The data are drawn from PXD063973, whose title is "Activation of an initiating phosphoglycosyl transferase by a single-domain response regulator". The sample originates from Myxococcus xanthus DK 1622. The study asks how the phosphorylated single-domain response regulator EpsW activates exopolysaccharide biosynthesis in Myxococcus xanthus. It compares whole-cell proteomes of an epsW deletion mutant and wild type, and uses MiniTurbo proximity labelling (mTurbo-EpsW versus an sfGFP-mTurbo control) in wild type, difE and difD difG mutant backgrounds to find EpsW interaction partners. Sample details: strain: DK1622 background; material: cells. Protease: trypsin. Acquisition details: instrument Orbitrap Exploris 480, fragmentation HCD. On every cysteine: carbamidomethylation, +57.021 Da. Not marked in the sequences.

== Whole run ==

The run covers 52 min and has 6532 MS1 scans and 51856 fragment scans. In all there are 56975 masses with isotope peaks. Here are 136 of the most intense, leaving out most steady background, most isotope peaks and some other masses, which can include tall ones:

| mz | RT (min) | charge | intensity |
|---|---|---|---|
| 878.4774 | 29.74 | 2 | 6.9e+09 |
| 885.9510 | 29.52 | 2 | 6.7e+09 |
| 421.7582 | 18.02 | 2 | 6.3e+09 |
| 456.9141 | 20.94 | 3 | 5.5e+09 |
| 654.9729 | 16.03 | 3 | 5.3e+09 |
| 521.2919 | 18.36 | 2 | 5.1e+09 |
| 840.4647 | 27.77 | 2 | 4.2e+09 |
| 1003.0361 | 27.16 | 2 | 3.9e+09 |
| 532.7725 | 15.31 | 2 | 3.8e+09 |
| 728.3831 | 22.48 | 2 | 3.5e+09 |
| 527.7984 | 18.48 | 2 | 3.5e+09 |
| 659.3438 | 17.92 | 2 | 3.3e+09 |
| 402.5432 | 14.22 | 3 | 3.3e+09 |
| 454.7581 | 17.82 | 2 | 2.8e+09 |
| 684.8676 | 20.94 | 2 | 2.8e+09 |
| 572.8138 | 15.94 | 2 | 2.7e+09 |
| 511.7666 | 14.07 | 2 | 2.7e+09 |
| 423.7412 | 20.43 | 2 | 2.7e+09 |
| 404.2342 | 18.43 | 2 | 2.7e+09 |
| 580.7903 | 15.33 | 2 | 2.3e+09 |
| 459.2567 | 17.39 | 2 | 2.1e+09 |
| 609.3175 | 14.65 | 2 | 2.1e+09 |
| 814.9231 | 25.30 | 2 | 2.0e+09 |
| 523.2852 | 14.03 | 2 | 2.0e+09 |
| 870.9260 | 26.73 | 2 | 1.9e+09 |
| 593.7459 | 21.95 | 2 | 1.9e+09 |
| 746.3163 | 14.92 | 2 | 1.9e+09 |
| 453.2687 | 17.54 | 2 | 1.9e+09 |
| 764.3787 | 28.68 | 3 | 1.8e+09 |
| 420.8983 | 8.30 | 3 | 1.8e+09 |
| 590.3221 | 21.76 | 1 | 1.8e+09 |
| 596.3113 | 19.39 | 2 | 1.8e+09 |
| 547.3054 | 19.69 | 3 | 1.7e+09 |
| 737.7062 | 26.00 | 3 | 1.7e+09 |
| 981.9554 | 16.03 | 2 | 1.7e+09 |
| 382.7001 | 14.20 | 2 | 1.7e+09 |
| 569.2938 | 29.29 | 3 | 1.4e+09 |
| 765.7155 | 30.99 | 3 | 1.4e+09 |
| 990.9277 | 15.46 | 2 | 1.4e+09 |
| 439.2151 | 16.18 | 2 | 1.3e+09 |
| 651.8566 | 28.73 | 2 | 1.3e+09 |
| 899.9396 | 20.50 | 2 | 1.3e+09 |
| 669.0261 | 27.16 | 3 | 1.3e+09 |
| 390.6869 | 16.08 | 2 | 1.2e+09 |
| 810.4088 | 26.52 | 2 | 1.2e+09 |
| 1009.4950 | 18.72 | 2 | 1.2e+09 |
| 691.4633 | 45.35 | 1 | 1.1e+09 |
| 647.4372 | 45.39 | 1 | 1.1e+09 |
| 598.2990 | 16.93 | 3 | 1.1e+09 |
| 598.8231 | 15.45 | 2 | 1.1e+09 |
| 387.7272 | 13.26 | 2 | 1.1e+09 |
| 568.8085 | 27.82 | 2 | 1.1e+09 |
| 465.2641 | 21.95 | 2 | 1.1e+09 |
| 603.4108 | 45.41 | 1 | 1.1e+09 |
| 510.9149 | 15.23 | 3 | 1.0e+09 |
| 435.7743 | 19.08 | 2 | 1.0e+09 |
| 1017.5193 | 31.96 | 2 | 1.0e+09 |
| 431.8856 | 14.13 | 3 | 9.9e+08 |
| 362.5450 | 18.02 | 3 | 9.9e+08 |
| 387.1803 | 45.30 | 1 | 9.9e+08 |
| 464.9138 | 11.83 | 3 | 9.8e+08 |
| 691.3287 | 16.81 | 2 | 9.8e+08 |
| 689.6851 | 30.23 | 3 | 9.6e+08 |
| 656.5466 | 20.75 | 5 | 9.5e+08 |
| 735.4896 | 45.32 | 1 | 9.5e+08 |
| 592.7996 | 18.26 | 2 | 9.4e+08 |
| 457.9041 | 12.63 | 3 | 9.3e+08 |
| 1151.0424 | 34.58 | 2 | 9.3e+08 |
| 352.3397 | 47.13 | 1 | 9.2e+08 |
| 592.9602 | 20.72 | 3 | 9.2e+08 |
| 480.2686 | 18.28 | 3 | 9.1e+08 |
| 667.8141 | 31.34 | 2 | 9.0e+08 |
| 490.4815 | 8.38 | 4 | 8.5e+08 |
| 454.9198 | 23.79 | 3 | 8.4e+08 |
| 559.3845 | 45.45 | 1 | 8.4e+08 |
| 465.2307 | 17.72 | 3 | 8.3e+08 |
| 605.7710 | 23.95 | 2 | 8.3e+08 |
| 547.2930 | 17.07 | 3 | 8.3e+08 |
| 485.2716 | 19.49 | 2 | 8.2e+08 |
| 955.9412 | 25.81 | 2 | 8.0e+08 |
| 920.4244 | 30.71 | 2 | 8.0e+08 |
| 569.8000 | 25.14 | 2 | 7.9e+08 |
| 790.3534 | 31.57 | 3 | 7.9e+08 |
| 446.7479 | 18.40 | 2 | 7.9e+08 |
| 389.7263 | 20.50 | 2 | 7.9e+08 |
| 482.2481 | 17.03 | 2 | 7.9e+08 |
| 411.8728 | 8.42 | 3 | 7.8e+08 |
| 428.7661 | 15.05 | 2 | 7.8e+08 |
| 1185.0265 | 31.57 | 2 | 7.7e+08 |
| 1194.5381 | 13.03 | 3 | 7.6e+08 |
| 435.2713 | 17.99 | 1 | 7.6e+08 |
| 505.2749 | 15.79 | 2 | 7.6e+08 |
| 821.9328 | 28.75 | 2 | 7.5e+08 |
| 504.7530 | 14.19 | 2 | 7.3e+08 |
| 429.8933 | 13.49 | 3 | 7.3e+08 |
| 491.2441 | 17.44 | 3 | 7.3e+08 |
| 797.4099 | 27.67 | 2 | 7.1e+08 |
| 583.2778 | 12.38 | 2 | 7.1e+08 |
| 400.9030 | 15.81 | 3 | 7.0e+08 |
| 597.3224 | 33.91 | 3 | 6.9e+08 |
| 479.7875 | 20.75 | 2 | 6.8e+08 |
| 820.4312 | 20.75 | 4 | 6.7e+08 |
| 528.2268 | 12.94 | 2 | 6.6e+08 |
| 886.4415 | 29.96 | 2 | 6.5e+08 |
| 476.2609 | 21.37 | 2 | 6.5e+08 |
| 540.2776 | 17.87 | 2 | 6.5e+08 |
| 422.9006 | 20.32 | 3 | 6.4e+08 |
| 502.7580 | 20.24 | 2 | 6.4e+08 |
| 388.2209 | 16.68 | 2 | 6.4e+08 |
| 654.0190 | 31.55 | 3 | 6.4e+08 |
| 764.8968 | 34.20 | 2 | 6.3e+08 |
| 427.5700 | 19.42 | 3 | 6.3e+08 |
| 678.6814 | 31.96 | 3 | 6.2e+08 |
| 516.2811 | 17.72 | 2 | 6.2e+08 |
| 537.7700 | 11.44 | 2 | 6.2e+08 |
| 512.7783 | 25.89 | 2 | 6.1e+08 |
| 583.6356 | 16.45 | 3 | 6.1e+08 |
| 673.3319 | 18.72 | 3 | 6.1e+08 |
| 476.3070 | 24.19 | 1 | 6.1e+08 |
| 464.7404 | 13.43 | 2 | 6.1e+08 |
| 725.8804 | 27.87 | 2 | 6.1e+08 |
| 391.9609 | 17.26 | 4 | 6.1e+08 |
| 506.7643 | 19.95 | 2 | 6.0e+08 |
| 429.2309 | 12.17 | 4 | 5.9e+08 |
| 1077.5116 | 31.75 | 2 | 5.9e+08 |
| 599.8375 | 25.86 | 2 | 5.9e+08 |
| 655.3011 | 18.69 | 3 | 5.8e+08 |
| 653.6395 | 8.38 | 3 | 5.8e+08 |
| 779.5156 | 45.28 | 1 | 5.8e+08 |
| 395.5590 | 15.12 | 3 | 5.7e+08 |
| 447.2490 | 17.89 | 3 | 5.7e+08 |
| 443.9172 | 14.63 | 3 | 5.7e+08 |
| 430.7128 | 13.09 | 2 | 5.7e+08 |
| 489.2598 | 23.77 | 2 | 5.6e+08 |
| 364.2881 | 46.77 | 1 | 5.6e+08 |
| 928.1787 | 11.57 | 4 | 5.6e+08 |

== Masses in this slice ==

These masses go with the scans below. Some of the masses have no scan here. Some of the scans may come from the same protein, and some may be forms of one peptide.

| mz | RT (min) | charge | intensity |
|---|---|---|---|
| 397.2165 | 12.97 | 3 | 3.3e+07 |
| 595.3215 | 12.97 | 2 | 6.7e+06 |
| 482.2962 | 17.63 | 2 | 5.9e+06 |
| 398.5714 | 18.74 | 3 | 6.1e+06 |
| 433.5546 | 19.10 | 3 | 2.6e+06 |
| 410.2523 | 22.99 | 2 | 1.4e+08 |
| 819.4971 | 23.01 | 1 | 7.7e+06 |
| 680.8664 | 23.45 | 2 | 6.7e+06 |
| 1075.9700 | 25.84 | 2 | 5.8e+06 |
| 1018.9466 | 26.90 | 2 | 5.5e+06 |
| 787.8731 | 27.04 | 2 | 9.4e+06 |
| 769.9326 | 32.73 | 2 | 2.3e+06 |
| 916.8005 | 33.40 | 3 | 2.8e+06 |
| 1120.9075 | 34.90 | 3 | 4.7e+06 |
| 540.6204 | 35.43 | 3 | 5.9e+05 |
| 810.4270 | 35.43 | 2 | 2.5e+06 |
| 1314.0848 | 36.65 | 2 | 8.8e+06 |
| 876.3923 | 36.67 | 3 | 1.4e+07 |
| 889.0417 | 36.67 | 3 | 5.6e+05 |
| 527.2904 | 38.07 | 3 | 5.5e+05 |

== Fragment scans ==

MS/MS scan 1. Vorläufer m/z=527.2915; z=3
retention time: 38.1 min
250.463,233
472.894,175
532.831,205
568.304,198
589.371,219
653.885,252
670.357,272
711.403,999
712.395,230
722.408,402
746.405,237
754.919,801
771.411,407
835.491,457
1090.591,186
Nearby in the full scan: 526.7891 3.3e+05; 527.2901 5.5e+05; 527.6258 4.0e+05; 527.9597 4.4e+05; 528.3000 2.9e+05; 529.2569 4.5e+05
Likeliest peptide: ASDELTKIFESLVK
Match probability: 99%
Other candidates: none close
From: Gliding motility protein MglB (mglB, Q1DB03)
Peak identities: 722.41 = y6 | 835.49 = y7 +I | 532.83 = y9++ +TK | 589.37 = y10++ +L | 653.89 = y11++ +E | 711.40 = y12++ +D | 754.92 = y13++ +S | 746.41 = y13-NH3++

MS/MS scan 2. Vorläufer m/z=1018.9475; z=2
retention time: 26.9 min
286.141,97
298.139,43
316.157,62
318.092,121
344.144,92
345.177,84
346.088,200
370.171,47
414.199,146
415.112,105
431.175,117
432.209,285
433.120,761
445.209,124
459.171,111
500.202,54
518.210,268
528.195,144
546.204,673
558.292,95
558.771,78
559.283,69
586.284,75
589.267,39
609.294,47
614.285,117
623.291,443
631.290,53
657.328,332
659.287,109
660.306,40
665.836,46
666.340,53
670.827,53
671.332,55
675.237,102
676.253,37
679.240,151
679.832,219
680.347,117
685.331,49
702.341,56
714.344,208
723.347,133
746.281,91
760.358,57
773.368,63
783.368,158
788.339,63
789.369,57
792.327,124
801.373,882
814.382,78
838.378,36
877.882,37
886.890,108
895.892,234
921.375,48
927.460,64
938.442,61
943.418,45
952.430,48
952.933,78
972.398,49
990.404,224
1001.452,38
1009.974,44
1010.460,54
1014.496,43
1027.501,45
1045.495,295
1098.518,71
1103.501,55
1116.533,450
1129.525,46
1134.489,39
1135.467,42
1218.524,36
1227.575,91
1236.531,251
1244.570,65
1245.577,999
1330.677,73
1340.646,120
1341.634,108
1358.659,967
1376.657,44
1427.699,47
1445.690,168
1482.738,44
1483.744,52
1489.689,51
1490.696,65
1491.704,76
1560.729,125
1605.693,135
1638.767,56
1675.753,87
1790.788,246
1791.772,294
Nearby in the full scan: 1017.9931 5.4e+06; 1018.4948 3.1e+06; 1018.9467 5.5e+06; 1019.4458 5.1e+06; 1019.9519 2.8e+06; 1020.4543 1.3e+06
Likeliest peptide: KTDSPGAGSPFAEISDDDID
Match probability: 99%
Other candidates: none close
From: Gliding motility protein MglB (mglB, Q1DB03)
Peak identities: 679.24 = y6 | 792.33 = y7 +I | 921.38 = y8 +E | 1236.53 = y11 +PFA | 1605.69 = y16 | 345.18 = b3 +KTD | 432.21 = b4 +S | 586.28 = b6 +PG | 657.33 = b7 +A | 714.34 = b8 +G | 801.37 = b9 +S | 1045.50 = b11 +PF | 1116.53 = b12 +A | 558.77 = b12++ | 1245.58 = b13 +E | 623.29 = b13++ | 1358.66 = b14 +I | 679.83 = b14++ | 1445.69 = b15 +S | 723.35 = b15++ | 1560.73 = b16 +D | 1675.75 = b17 +D | 838.38 = b17++ | 1790.79 = b18 +D | 895.89 = b18++ | 952.43 = b19++ +I | 344.14 = y3-H2O | 459.17 = y4-H2O | 1218.52 = y11-H2O | 414.20 = b4-H2O | 783.37 = b9-H2O | 1098.52 = b12-H2O | 1227.58 = b13-H2O | 614.29 = b13-H2O++ | 1340.65 = b14-H2O | 1341.63 = b14-NH3 | 670.83 = b14-H2O++ | 886.89 = b18-H2O++ | 943.42 = b19-H2O++ | 558.29 = a6 | 318.09 = int SDD | 346.09 = int DDD | 370.17 = int PGAGS | 431.18 = int ISDD | 433.12 = int SDDD | 445.21 = int PFAE | 671.33 = b14-H2O++ isotope | 952.93 = b19++ isotope

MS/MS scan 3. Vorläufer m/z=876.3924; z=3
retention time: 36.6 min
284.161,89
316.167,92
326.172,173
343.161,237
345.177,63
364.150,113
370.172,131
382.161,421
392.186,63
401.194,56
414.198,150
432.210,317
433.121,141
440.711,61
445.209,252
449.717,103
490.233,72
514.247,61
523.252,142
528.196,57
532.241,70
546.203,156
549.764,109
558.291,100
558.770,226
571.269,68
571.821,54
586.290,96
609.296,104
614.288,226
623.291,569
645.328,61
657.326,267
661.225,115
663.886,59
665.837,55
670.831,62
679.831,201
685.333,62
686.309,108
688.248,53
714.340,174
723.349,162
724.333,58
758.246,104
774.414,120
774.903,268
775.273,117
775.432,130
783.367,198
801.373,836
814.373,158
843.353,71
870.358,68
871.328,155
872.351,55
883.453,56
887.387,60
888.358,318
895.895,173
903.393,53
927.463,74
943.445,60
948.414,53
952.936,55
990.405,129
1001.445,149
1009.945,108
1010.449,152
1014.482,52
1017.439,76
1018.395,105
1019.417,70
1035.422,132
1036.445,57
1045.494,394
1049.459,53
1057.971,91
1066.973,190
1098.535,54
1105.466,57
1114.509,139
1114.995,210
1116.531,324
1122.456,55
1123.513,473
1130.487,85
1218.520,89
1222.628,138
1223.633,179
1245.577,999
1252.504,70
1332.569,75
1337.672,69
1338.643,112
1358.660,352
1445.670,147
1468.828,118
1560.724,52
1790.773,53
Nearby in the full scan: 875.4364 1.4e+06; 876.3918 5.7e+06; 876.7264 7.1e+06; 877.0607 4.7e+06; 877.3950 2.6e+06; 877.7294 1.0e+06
Relative to scan 2, this peptide measures about 590.27 Da heavier. Recurring here: scan 2's b13, b13++, b14, b14++, b15++, b16, b18 and b18++.
Likeliest peptide: KTDSPGAGSPFAEISDDDIDNLFSE
Match probability: 99%
Other candidates: none close
From: Gliding motility protein MglB (mglB, Q1DB03)
Peak identities: 382.16 = y3 +FSE | 609.30 = y5 +NL | 345.18 = b3 +KTD | 432.21 = b4 +S | 586.29 = b6 +PG | 657.33 = b7 +A | 714.34 = b8 +G | 801.37 = b9 +S | 401.19 = b9++ | 449.72 = b10++ +P | 1045.49 = b11 +F | 523.25 = b11++ | 1116.53 = b12 +A | 558.77 = b12++ | 1245.58 = b13 +E | 623.29 = b13++ | 1358.66 = b14 +I | 679.83 = b14++ | 723.35 = b15++ +S | 1560.72 = b16 +D | 1790.77 = b18 +DD | 895.90 = b18++ | 1009.95 = b20++ +ID | 1066.97 = b21++ +N | 1123.51 = b22++ +L | 364.15 = y3-H2O | 414.20 = b4-H2O | 783.37 = b9-H2O | 392.19 = b9-H2O++ | 440.71 = b10-H2O++ | 514.25 = b11-H2O++ | 1098.54 = b12-H2O | 549.76 = b12-H2O++ | 614.29 = b13-H2O++ | 670.83 = b14-H2O++ | 887.39 = b18-NH3++ | 1001.45 = b20-NH3++ | 1057.97 = b21-H2O++ | 1114.51 = b22-H2O++ | 1115.00 = b22-NH3++ | 558.29 = a6 | 316.17 = int PFA | 343.16 = int IDN | 370.17 = int PGAGS | 433.12 = int SDDD | 445.21 = int PFAE | 490.23 = int DNLF | 645.33 = int PFAEIS | 1010.45 = b20++ isotope

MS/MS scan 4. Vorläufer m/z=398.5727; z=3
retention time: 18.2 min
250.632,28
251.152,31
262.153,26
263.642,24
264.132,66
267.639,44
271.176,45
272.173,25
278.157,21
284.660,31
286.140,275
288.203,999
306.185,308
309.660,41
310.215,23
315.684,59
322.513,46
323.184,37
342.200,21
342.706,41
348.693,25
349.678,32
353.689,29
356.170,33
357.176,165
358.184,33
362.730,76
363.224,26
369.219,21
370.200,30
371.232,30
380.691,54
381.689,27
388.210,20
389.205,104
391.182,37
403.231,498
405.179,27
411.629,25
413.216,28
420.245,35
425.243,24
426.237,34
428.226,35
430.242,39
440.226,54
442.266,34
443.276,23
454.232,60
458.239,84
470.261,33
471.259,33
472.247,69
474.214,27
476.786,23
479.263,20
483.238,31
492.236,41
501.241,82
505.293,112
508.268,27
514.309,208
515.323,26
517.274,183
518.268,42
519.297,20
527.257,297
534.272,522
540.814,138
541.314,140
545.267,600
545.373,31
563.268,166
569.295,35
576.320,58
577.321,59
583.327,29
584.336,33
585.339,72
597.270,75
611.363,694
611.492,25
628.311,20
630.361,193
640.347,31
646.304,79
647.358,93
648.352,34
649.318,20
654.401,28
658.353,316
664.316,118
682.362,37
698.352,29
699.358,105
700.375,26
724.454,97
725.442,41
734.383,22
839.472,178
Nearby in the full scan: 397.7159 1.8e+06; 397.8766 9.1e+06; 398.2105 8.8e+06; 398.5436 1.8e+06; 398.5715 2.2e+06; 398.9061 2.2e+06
Likeliest peptide: IAGIDLPPNKR
Match probability: 99%
Other candidates: none close
From: Small ribosomal subunit protein uS13 (rpsM, Q1D751)
Peak identities: 514.31 = y4 | 611.36 = y5 +P | 306.19 = y5++ | 724.45 = y6 +L | 362.73 = y6++ | 839.47 = y7 +D | 420.25 = y7++ | 476.79 = y8++ +I | 505.29 = y9++ +G | 540.81 = y10++ +A | 470.26 = b5 | 442.27 = a5 | 286.14 = int GID | 342.20 = int IDL | 357.18 = int AGID | 541.31 = y10++ isotope
Probably mixed in: ARETSLMDLR/3 at m/z 397.88, with 288.20 = y2 | 403.23 = y3 | 458.24 = b4 | 534.27 = y4 | 545.27 = b5 | 647.36 = y5 | 658.35 = b6 | 734.38 = y6

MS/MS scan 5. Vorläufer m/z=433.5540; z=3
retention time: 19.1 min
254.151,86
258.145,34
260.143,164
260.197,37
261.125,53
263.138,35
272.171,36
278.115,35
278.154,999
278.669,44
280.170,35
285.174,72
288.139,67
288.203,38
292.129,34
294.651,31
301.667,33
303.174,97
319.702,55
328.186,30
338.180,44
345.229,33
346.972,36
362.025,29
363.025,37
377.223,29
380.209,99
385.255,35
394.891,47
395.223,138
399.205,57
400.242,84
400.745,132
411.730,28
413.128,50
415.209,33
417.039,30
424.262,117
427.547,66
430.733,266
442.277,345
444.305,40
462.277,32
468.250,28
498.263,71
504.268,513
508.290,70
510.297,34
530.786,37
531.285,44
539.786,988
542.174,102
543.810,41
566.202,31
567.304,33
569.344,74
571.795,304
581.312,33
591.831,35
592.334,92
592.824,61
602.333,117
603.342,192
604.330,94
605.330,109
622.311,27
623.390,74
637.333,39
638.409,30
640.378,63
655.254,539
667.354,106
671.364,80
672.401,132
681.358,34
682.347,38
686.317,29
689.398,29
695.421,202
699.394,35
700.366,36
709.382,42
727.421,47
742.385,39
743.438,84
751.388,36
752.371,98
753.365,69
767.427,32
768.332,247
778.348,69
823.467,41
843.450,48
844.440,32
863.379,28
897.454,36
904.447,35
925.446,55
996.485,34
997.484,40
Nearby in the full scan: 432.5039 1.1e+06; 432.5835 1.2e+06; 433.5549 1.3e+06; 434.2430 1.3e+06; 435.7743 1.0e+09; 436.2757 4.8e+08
Likeliest peptide: GYAFTAEDLRR
Match probability: 99%
Other candidates: none close
From: Aminotransferase, class I (MXAN_1560, Q1DC11)
Peak identities: 444.31 = y3 +LRR | 280.17 = y4++ +D | 380.21 = y6++ +AE | 430.73 = y7++ +T | 504.27 = y8++ +F | 539.79 = y9++ +A | 292.13 = b3 +GYA | 742.39 = y6-NH3 | 530.79 = y9-H2O++ | 427.55 = p-H2O+++ | 531.29 = y9-H2O++ isotope

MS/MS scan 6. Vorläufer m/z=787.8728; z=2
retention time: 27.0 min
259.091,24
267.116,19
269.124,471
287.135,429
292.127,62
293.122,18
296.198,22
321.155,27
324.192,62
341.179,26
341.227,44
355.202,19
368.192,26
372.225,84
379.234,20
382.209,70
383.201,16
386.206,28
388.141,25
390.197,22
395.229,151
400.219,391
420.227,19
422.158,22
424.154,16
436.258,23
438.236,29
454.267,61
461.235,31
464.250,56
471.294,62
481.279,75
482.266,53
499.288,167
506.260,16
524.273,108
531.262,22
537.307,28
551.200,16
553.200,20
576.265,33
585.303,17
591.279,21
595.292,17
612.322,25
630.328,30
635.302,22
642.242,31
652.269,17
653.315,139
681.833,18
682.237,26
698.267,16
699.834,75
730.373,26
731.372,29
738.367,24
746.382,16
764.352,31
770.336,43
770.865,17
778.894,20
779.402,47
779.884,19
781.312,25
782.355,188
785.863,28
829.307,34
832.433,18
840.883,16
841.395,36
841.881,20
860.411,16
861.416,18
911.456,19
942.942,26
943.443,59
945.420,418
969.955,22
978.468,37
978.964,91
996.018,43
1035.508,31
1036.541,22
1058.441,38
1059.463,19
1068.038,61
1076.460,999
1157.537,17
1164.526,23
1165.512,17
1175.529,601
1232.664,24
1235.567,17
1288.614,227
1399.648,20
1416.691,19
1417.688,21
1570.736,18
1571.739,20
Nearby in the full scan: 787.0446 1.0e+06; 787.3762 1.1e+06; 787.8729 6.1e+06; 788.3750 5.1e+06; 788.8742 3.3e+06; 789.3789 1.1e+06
Likeliest peptide: GTQLVMYEEEFTK
Match probability: 99%
Other candidates: none close
From: Gliding motility protein MglB (mglB, Q1DB03)
Peak identities: 395.23 = y3 +FTK | 524.27 = y4 +E | 653.32 = y5 +E | 782.36 = y6 +E | 945.42 = y7 +Y | 1076.46 = y8 +M | 1175.53 = y9 +V | 1288.61 = y10 +L | 287.14 = b3 +GTQ | 400.22 = b4 +L | 499.29 = b5 +V | 630.33 = b6 +M | 506.26 = y4-H2O | 635.30 = y5-H2O | 764.35 = y6-H2O | 1058.44 = y8-H2O | 1399.65 = y11-NH3 | 699.83 = y11-H2O++ | 269.12 = b3-H2O | 382.21 = b4-H2O | 481.28 = b5-H2O | 482.27 = b5-NH3 | 612.32 = b6-H2O | 372.23 = a4 | 471.29 = a5 | 259.09 = int EE | 422.16 = int YEE | 424.15 = int MYE | 551.20 = int YEEE | 553.20 = int MYEE

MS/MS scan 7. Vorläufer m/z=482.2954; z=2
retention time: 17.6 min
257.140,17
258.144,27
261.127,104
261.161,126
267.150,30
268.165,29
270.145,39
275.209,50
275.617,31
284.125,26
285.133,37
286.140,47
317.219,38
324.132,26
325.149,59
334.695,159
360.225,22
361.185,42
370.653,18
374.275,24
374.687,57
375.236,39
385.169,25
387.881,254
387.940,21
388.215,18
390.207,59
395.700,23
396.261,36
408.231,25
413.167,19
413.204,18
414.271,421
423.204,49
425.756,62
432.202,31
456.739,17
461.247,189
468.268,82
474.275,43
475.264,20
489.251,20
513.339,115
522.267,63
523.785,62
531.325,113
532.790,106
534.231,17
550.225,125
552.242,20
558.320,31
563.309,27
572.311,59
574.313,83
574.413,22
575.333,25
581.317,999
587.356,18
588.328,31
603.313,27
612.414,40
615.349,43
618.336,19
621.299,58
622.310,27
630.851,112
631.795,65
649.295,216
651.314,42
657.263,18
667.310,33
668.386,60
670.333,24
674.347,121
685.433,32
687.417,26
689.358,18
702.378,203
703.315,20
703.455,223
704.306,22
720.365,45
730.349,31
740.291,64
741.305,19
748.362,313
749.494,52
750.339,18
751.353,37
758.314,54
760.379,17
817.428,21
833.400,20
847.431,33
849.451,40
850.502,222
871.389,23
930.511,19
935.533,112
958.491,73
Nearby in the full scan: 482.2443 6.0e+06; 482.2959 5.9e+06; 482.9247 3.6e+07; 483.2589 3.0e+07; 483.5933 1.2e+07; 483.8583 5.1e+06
Likeliest peptide: IFESLVKK
Match probability: 90%
Other candidates: none close
From: Gliding motility protein MglB (mglB, Q1DB03)
Peak identities: 275.21 = y2 +KK | 374.28 = y3 +V | 850.50 = y7 | 425.76 = y7++ | 261.16 = b2 +IF | 390.21 = b3 +E | 685.43 = y6-H2O | 572.31 = b5-H2O
Probably mixed in: GEVPEGEHVVPLGK/3 at m/z 482.92, with 286.14 = b3 | 317.22 = y3 | 414.27 = y4 | 513.34 = y5 | 612.41 = y6 | 935.53 = y9

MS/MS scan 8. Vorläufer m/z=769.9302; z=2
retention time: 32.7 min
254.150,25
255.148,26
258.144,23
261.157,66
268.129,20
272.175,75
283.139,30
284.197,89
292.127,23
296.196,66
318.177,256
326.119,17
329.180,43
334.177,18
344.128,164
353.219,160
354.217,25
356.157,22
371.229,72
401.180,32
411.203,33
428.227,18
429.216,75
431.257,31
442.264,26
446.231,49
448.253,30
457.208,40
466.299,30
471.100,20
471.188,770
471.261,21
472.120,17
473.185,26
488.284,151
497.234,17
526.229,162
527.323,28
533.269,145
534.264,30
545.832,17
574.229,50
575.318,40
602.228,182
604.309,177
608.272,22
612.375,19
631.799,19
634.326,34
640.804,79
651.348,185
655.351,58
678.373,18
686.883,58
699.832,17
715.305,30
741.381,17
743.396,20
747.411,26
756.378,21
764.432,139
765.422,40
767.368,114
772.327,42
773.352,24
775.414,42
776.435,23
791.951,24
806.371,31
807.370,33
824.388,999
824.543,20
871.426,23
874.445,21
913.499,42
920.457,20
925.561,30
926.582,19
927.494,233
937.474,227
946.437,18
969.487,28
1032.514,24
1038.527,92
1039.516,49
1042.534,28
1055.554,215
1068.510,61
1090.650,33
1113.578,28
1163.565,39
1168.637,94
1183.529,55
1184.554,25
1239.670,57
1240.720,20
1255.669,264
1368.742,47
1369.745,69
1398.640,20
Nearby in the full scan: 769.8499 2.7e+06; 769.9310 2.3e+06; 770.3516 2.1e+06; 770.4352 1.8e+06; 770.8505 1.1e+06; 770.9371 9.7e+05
Likeliest peptide: AVISLQYIYGIGNK
Match probability: 99%
Other candidates: none close
From: Small ribosomal subunit protein uS13 (rpsM, Q1D751)
Peak identities: 261.16 = y2 +NK | 318.18 = y3 +G | 431.26 = y4 +I | 488.28 = y5 +G | 651.35 = y6 +Y | 764.43 = y7 +I | 927.49 = y8 +Y | 1055.55 = y9 +Q | 1168.64 = y10 +L | 1255.67 = y11 +S | 1368.74 = y12 +I | 284.20 = b3 +AVI | 371.23 = b4 +S | 612.38 = b6 +LQ | 471.26 = y5-NH3 | 634.33 = y6-NH3 | 747.41 = y7-NH3 | 1038.53 = y9-NH3 | 353.22 = b4-H2O | 466.30 = b5-H2O | 329.18 = int SLQ | 334.18 = int IYG | 442.26 = int ISLQ | 1369.75 = y12 isotope

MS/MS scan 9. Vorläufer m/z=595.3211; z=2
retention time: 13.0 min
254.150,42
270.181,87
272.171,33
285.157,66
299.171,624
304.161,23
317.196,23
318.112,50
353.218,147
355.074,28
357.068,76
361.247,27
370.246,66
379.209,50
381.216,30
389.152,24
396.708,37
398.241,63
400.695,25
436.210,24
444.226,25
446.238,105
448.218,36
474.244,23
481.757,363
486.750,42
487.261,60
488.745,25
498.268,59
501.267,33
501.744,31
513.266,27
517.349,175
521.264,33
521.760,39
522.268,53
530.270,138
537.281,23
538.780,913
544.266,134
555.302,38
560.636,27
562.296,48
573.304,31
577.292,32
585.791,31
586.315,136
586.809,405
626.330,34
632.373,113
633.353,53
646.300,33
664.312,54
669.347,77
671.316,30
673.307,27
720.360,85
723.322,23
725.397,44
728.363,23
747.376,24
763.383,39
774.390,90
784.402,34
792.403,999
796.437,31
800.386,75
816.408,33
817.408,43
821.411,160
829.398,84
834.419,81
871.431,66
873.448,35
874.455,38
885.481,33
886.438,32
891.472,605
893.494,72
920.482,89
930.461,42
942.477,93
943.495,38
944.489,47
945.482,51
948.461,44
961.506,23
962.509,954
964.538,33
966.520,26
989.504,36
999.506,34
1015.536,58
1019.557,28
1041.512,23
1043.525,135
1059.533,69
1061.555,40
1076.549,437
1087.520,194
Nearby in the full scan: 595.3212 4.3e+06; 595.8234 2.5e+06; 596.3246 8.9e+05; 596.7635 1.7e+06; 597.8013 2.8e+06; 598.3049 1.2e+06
Likeliest peptide: INAVCDRLTK
Match probability: 99%
Other candidates: none close
From: Gliding motility protein MglB (mglB, Q1DB03)
Peak identities: 361.25 = y3 +LTK | 517.35 = y4 +R | 632.37 = y5 +D | 792.40 = y6 +C | 396.71 = y6++ | 891.47 = y7 +V | 446.24 = y7++ | 962.51 = y8 +A | 481.76 = y8++ | 1076.55 = y9 +N | 538.78 = y9++ | 299.17 = b3 +INA | 398.24 = b4 +V | 829.40 = b7 +CDR | 942.48 = b8 +L | 1043.53 = b9 +T | 522.27 = b9++ | 774.39 = y6-H2O | 874.46 = y7-NH3 | 944.49 = y8-H2O | 945.48 = y8-NH3 | 1059.53 = y9-NH3 | 530.27 = y9-NH3++ | 381.22 = b4-NH3 | 513.27 = b9-H2O++ | 370.25 = a4 | 1015.54 = a9 | 586.32 = p-H2O++ | 586.81 = p-NH3++ | 285.16 = int NAV

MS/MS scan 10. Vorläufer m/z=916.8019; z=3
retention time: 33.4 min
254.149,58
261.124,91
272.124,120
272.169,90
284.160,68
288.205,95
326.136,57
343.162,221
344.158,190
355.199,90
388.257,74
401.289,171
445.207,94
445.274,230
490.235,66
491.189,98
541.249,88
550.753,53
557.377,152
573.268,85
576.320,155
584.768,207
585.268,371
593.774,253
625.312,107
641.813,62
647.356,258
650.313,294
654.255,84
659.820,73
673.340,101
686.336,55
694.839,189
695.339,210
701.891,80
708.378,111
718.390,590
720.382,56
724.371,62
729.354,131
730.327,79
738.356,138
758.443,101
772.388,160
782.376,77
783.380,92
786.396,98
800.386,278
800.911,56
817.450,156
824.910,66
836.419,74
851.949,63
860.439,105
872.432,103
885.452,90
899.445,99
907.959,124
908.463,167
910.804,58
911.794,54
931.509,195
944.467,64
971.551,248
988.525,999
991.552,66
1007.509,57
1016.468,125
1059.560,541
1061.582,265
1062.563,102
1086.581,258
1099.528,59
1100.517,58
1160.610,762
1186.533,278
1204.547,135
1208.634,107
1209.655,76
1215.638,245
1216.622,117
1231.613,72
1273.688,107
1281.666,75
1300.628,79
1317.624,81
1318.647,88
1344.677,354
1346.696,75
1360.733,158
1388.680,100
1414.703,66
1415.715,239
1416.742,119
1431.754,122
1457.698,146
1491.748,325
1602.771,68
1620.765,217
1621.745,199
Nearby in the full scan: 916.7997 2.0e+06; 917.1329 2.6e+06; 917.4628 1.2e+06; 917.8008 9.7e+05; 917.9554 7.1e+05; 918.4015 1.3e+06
Likeliest peptide: SAGQTQNIDTTSLASLTAGNVAAMGGLAK
Match probability: 99%
Other candidates: none close
From: Gliding motility protein MglB (mglB, Q1DB03)
Peak identities: 388.26 = y4 | 445.27 = y5 +G | 576.32 = y6 +M | 647.36 = y7 +A | 718.39 = y8 +A | 817.45 = y9 +V | 931.51 = y10 +N | 988.53 = y11 +G | 1059.56 = y12 +A | 1160.61 = y13 +T | 1273.69 = y14 +L | 1360.73 = y15 +S | 1431.75 = y16 +A | 344.16 = b4 | 445.21 = b5 +T | 573.27 = b6 +Q | 800.39 = b8 +NI | 1016.47 = b10 +DT | 1204.55 = b12 +TS | 1317.62 = b13 +L | 1388.68 = b14 +A | 782.38 = b8-H2O | 1186.53 = b12-H2O | 1457.70 = b15-H2O | 910.80 = p-H2O+++ | 343.16 = int NID

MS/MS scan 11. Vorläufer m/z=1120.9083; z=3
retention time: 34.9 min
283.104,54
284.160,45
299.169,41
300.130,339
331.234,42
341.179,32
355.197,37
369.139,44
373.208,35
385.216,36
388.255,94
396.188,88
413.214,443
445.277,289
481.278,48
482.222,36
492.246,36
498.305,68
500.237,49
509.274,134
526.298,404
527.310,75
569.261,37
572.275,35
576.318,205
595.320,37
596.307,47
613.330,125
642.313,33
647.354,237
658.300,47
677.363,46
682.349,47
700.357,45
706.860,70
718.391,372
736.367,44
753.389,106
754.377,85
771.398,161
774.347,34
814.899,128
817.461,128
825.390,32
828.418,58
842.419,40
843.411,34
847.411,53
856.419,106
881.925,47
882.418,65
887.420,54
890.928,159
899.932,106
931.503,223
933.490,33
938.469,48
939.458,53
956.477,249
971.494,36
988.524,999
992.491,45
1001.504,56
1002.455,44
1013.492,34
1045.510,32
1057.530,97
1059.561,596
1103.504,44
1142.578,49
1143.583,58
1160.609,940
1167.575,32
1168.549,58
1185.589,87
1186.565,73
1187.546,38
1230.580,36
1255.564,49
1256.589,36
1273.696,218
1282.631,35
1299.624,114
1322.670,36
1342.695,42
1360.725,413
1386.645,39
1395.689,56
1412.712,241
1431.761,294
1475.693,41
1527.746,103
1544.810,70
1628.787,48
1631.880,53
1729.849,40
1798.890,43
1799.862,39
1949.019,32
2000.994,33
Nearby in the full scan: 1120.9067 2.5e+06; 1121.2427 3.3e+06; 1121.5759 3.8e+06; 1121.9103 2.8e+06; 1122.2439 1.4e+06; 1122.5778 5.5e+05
Relative to scan 10, the neutral mass is about 612.32 Da heavier. Recurring here: scan 10's y9, y10, y11, y12, y13, y14, y15 and y16. Moved by the same mass: that scan's b4 to 956.48 (b10 here), b5 to 1057.53 (b11 here), b6 to 1185.59 (b12 here), b8 to 1412.71 (b14 here), b10 to 1628.79 (b16 here).
Likeliest peptide: NGQLISSAGQTQNIDTTSLASLTAGNVAAMGGLAK
Match probability: 99%
Other candidates: none close
From: Gliding motility protein MglB (mglB, Q1DB03)
Peak identities: 331.23 = y3 +LAK | 388.26 = y4 +G | 445.28 = y5 +G | 576.32 = y6 +M | 647.35 = y7 +A | 718.39 = y8 +A | 817.46 = y9 +V | 931.50 = y10 +N | 988.52 = y11 +G | 1059.56 = y12 +A | 1160.61 = y13 +T | 1273.70 = y14 +L | 1360.73 = y15 +S | 1431.76 = y16 +A | 1631.88 = y18 +SL | 300.13 = b3 +NGQ | 413.21 = b4 +L | 526.30 = b5 +I | 613.33 = b6 +S | 700.36 = b7 +S | 771.40 = b8 +A | 828.42 = b9 +G | 956.48 = b10 +Q | 1057.53 = b11 +T | 1185.59 = b12 +Q | 1299.62 = b13 +N | 1412.71 = b14 +I | 1527.75 = b15 +D | 1628.79 = b16 +T | 1729.85 = b17 +T | 2000.99 = b20 +SLA | 971.49 = y11-NH3 | 1143.58 = y13-NH3 | 1322.67 = y28-NH3++ | 283.10 = b3-NH3 | 396.19 = b4-NH3 | 509.27 = b5-NH3 | 595.32 = b6-H2O | 596.31 = b6-NH3 | 682.35 = b7-H2O | 753.39 = b8-H2O | 754.38 = b8-NH3 | 938.47 = b10-H2O | 939.46 = b10-NH3 | 1167.58 = b12-H2O | 1168.55 = b12-NH3 | 1395.69 = b14-NH3 | 498.31 = a5 | 299.17 = int GQL | 373.21 = int TSLA

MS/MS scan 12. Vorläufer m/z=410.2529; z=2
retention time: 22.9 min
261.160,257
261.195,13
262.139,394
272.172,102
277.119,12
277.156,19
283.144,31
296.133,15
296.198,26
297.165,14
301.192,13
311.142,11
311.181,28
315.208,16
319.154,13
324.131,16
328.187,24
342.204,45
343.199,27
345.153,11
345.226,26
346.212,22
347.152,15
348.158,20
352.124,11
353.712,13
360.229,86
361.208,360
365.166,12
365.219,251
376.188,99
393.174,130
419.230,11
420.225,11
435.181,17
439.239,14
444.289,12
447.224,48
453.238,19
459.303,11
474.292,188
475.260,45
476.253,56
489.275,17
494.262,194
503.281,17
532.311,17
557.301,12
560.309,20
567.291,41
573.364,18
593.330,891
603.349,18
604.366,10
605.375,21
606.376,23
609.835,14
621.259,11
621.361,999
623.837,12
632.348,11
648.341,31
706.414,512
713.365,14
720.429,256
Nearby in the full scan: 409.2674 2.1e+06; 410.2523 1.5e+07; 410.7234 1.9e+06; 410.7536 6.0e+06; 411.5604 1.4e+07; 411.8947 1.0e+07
Likeliest peptide: VVFLVDK
Match probability: 98%
Other candidates: none close
From: Gliding motility protein MglB (mglB, Q1DB03)
Peak identities: 262.14 = y2 +DK | 361.21 = y3 +V | 474.29 = y4 +L | 621.36 = y5 +F | 311.18 = y5++ | 720.43 = y6 +V | 346.21 = b3 +VVF | 343.20 = y3-H2O | 603.35 = y5-H2O | 261.16 = int FL | 328.19 = int LVD | 360.23 = int VFL

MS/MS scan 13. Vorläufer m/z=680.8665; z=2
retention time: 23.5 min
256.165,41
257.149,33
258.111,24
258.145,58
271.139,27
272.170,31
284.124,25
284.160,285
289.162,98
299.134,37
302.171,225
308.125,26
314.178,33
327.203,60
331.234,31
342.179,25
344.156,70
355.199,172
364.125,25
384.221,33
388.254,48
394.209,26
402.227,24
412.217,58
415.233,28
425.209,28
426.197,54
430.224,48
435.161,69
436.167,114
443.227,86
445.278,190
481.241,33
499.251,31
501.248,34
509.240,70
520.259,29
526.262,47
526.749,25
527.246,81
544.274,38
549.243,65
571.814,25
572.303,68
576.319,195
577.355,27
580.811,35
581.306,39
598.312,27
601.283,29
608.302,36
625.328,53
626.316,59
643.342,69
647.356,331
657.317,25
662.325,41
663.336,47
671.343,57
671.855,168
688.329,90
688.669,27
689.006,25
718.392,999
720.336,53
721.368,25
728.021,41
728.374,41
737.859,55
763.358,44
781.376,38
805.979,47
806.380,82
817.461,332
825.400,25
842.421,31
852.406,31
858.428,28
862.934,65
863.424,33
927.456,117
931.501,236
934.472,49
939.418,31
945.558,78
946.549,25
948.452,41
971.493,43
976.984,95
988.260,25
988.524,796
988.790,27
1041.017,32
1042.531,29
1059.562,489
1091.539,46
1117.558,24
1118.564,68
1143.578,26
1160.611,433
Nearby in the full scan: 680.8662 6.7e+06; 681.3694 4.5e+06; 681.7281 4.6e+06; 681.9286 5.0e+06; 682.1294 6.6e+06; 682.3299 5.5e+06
Against scan 10, the neutral mass is about 1387.67 Da lighter. Recurring here: that scan's y6, y7, y8, y9, y10, y11, y12 and y13.
Likeliest peptide: SLTAGNVAAMGGLAK
Match probability: 99%
Other candidates: none close
From: Gliding motility protein MglB (mglB, Q1DB03)
Peak identities: 331.23 = y3 +LAK | 388.25 = y4 +G | 445.28 = y5 +G | 576.32 = y6 +M | 647.36 = y7 +A | 718.39 = y8 +A | 817.46 = y9 +V | 931.50 = y10 +N | 988.52 = y11 +G | 1059.56 = y12 +A | 1160.61 = y13 +T | 580.81 = y13++ | 302.17 = b3 +SLT | 544.27 = b6 +AGN | 643.34 = b7 +V | 1143.58 = b13 | 971.49 = y11-NH3 | 1042.53 = y12-NH3 | 284.16 = b3-H2O | 355.20 = b4-H2O | 412.22 = b5-H2O | 526.26 = b6-H2O | 527.25 = b6-NH3 | 625.33 = b7-H2O | 626.32 = b7-NH3 | 671.86 = p-H2O++ | 271.14 = int GNV | 342.18 = int AGNV | 344.16 = int TAGN

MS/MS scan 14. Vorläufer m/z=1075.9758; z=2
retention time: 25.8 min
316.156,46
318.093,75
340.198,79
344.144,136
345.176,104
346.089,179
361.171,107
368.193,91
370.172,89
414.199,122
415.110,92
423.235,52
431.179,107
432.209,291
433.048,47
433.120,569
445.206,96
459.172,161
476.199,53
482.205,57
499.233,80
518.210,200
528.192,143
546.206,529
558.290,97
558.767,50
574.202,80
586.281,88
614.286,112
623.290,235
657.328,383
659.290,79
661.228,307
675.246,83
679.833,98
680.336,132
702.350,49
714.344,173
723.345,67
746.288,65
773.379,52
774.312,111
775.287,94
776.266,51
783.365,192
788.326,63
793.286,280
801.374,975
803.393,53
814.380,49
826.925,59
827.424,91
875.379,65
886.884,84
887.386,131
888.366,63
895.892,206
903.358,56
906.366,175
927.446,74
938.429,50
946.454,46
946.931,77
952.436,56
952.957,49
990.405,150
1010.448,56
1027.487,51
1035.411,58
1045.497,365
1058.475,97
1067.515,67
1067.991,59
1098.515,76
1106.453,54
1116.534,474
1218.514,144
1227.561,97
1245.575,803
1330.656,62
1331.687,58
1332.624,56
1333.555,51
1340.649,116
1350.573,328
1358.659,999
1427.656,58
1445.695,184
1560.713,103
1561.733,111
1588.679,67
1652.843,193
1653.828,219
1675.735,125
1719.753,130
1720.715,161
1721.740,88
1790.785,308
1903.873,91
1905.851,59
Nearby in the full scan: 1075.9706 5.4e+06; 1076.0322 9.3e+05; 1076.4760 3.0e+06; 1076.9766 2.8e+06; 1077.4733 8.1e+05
Compared with scan 2, this peptide measures about 114.06 Da heavier. Shared peaks include scan 2's b14++, b15, b15++, b16, b17, b18, b18++ and b19++. Shifted by that mass: that scan's y6 to 793.29 (y7 here), y7 to 906.37 (y8 here), y8 to 1035.41 (y9 here), y11 to 1350.57 (y12 here), y16 to 1719.75 (y17 here).
Likeliest peptide: KTDSPGAGSPFAEISDDDIDN
Match probability: 99%
Other candidates: none close
From: Gliding motility protein MglB (mglB, Q1DB03)
Peak identities: 361.17 = y3 +IDN | 476.20 = y4 +D | 793.29 = y7 +SDD | 906.37 = y8 +I | 1035.41 = y9 +E | 1106.45 = y10 +A | 1350.57 = y12 +PF | 1719.75 = y17 | 345.18 = b3 +KTD | 432.21 = b4 +S | 586.28 = b6 +PG | 657.33 = b7 +A | 714.34 = b8 +G | 801.37 = b9 +S | 1045.50 = b11 +PF | 1116.53 = b12 +A | 558.77 = b12++ | 1245.58 = b13 +E | 623.29 = b13++ | 1358.66 = b14 +I | 679.83 = b14++ | 1445.70 = b15 +S | 723.35 = b15++ | 1560.71 = b16 +D | 1675.74 = b17 +D | 1790.79 = b18 +D | 895.89 = b18++ | 1903.87 = b19 +I | 952.44 = b19++ | 344.14 = y3-NH3 | 459.17 = y4-NH3 | 574.20 = y5-NH3 | 776.27 = y7-NH3 | 888.37 = y8-H2O | 1333.56 = y12-NH3 | 414.20 = b4-H2O | 783.37 = b9-H2O | 1027.49 = b11-H2O | 1098.52 = b12-H2O | 1227.56 = b13-H2O | 614.29 = b13-H2O++ | 1340.65 = b14-H2O | 886.88 = b18-H2O++ | 887.39 = b18-NH3++ | 558.29 = a6 | 773.38 = a9 | 318.09 = int SDD | 346.09 = int DDD | 370.17 = int PGAGS | 431.18 = int ISDD | 433.12 = int SDDD | 445.21 = int PFAE | 680.34 = b14++ isotope

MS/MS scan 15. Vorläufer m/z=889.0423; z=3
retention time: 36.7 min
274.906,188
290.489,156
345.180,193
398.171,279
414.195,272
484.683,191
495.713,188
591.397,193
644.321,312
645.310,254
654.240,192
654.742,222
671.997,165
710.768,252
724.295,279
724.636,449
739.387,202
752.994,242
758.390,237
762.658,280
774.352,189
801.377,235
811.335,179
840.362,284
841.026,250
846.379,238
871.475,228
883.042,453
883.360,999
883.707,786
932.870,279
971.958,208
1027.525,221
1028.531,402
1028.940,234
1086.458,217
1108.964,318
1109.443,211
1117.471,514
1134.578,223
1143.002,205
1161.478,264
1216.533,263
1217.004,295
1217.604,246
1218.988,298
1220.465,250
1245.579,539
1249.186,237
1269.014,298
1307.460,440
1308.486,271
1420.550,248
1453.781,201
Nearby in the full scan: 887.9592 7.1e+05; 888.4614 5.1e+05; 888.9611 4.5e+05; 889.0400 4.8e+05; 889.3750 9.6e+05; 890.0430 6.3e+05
Likeliest peptide: KTDSPGAGSPFAEISDDDIDNLFSE plus a potassium ion in place of a proton (+37.956 Da), site not determined
Match probability: 40%
Other candidates: none close
From: Gliding motility protein MglB (mglB, Q1DB03), if the peptide is right
Peak identities: 1307.46 = y11 | 1420.55 = y12 +I | 345.18 = b3 +KTD | 801.38 = b9 | 1245.58 = b13 | 1028.94 = b20++ | 414.20 = b4-H2O | 883.04 = p-H2O+++ | 883.36 = p-NH3+++

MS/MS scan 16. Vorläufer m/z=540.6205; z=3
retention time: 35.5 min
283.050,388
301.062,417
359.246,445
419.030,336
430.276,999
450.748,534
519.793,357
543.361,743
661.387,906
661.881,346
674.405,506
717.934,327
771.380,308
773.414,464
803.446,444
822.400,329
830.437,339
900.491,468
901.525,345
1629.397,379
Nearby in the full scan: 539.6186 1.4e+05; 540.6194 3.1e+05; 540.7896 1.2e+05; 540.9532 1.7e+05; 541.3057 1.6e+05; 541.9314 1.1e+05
Likeliest peptide: VTAVDFSPEMIAALR
Match probability: 90%
Other candidates: none close
From: Methyltransferase, UbiE/COQ5 family (MXAN_3033, Q1D7Y1)
Peak identities: 359.25 = y3 +ALR | 430.28 = y4 +A | 543.36 = y5 +I | 674.41 = y6 +M | 803.45 = y7 +E | 900.49 = y8 +P | 450.75 = y8++

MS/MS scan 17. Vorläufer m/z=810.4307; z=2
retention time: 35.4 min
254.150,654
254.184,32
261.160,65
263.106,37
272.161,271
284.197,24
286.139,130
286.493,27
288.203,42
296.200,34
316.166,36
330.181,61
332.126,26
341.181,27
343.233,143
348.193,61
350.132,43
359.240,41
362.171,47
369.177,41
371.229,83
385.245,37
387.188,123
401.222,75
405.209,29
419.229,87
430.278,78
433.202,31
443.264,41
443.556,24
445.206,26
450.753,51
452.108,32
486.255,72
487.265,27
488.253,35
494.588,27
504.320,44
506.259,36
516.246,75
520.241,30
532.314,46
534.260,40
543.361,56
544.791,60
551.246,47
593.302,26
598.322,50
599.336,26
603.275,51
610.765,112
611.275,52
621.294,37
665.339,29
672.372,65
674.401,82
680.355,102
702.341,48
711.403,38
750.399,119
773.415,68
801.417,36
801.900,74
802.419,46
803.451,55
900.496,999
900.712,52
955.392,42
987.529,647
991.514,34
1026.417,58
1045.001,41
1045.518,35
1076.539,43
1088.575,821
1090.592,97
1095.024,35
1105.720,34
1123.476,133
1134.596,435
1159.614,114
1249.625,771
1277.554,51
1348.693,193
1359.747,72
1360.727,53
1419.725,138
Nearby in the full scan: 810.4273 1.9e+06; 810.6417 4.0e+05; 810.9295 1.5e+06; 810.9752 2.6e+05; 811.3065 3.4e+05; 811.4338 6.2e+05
Same neutral mass as scan 16, in a different charge state and at about the same time. Shared peaks include that scan's y3, y4, y5, y6, y7, y8 and y8++.
Likeliest peptide: VTAVDFSPEMIAALR
Match probability: 90%
Other candidates: none close
From: Methyltransferase, UbiE/COQ5 family (MXAN_3033, Q1D7Y1)
Peak identities: 288.20 = y2 +LR | 359.24 = y3 +A | 430.28 = y4 +A | 543.36 = y5 +I | 674.40 = y6 +M | 803.45 = y7 +E | 900.50 = y8 +P | 450.75 = y8++ | 987.53 = y9 +S | 1134.60 = y10 +F | 1249.63 = y11 +D | 1348.69 = y12 +V | 1419.73 = y13 +A | 272.16 = b3 +VTA | 371.23 = b4 +V | 486.26 = b5 +D | 254.15 = b3-H2O | 702.34 = b7-H2O | 343.23 = a4 | 801.42 = p-H2O++ | 286.14 = int AVD | 316.17 = int MIA | 332.13 = int DFS-H2O | 350.13 = int DFS | 362.17 = int VDF | 387.19 = int TAVD

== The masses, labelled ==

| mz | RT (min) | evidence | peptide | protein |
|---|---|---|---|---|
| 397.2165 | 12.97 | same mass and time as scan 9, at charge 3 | INAVCDRLTK | mglB |
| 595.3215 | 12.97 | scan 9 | INAVCDRLTK | mglB |
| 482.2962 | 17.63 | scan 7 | IFESLVKK | mglB |
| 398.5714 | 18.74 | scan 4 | IAGIDLPPNKR | rpsM |
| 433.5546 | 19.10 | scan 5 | GYAFTAEDLRR | Aminotransferase, class I (Q1DC11) |
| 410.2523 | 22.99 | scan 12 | VVFLVDK | mglB |
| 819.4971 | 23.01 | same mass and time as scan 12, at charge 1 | VVFLVDK | mglB |
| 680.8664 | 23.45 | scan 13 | SLTAGNVAAMGGLAK | mglB |
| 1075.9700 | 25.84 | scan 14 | KTDSPGAGSPFAEISDDDIDN | mglB |
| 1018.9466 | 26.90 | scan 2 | KTDSPGAGSPFAEISDDDID | mglB |
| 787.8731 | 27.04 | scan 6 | GTQLVMYEEEFTK | mglB |
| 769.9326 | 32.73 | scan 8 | AVISLQYIYGIGNK | rpsM |
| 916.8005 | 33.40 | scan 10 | SAGQTQNIDTTSLASLTAGNVAAMGGLAK | mglB |
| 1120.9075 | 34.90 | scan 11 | NGQLISSAGQTQNIDTTSLASLTAGNVAAMGGLAK | mglB |
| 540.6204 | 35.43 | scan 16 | VTAVDFSPEMIAALR | Methyltransferase, UbiE/COQ5 family (Q1D7Y1) |
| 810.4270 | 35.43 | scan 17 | VTAVDFSPEMIAALR | Methyltransferase, UbiE/COQ5 family (Q1D7Y1) |
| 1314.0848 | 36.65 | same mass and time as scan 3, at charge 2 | KTDSPGAGSPFAEISDDDIDNLFSE | mglB |
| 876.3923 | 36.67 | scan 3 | KTDSPGAGSPFAEISDDDIDNLFSE | mglB |
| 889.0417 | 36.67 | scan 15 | KTDSPGAGSPFAEISDDDIDNLFSE, carrying a potassium ion in place of a proton (+37.956 Da) at an undetermined site (only a guess) | mglB, if the peptide is right |
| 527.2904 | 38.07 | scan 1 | ASDELTKIFESLVK | mglB |

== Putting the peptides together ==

- Scans 1, 2, 3, 6, 7, 9, 10, 11, 12, 13 and 14: 11 peptides of Gliding motility protein MglB (mglB, Q1DB03). These scans cover residues 2-24, 30-71 and 121-159 of its 159 residues. Scan 15 may belong here too.
- Scans 4 and 8: 2 peptides of Small ribosomal subunit protein uS13 (rpsM, Q1D751). These scans cover residues 4-28 of its 127 residues.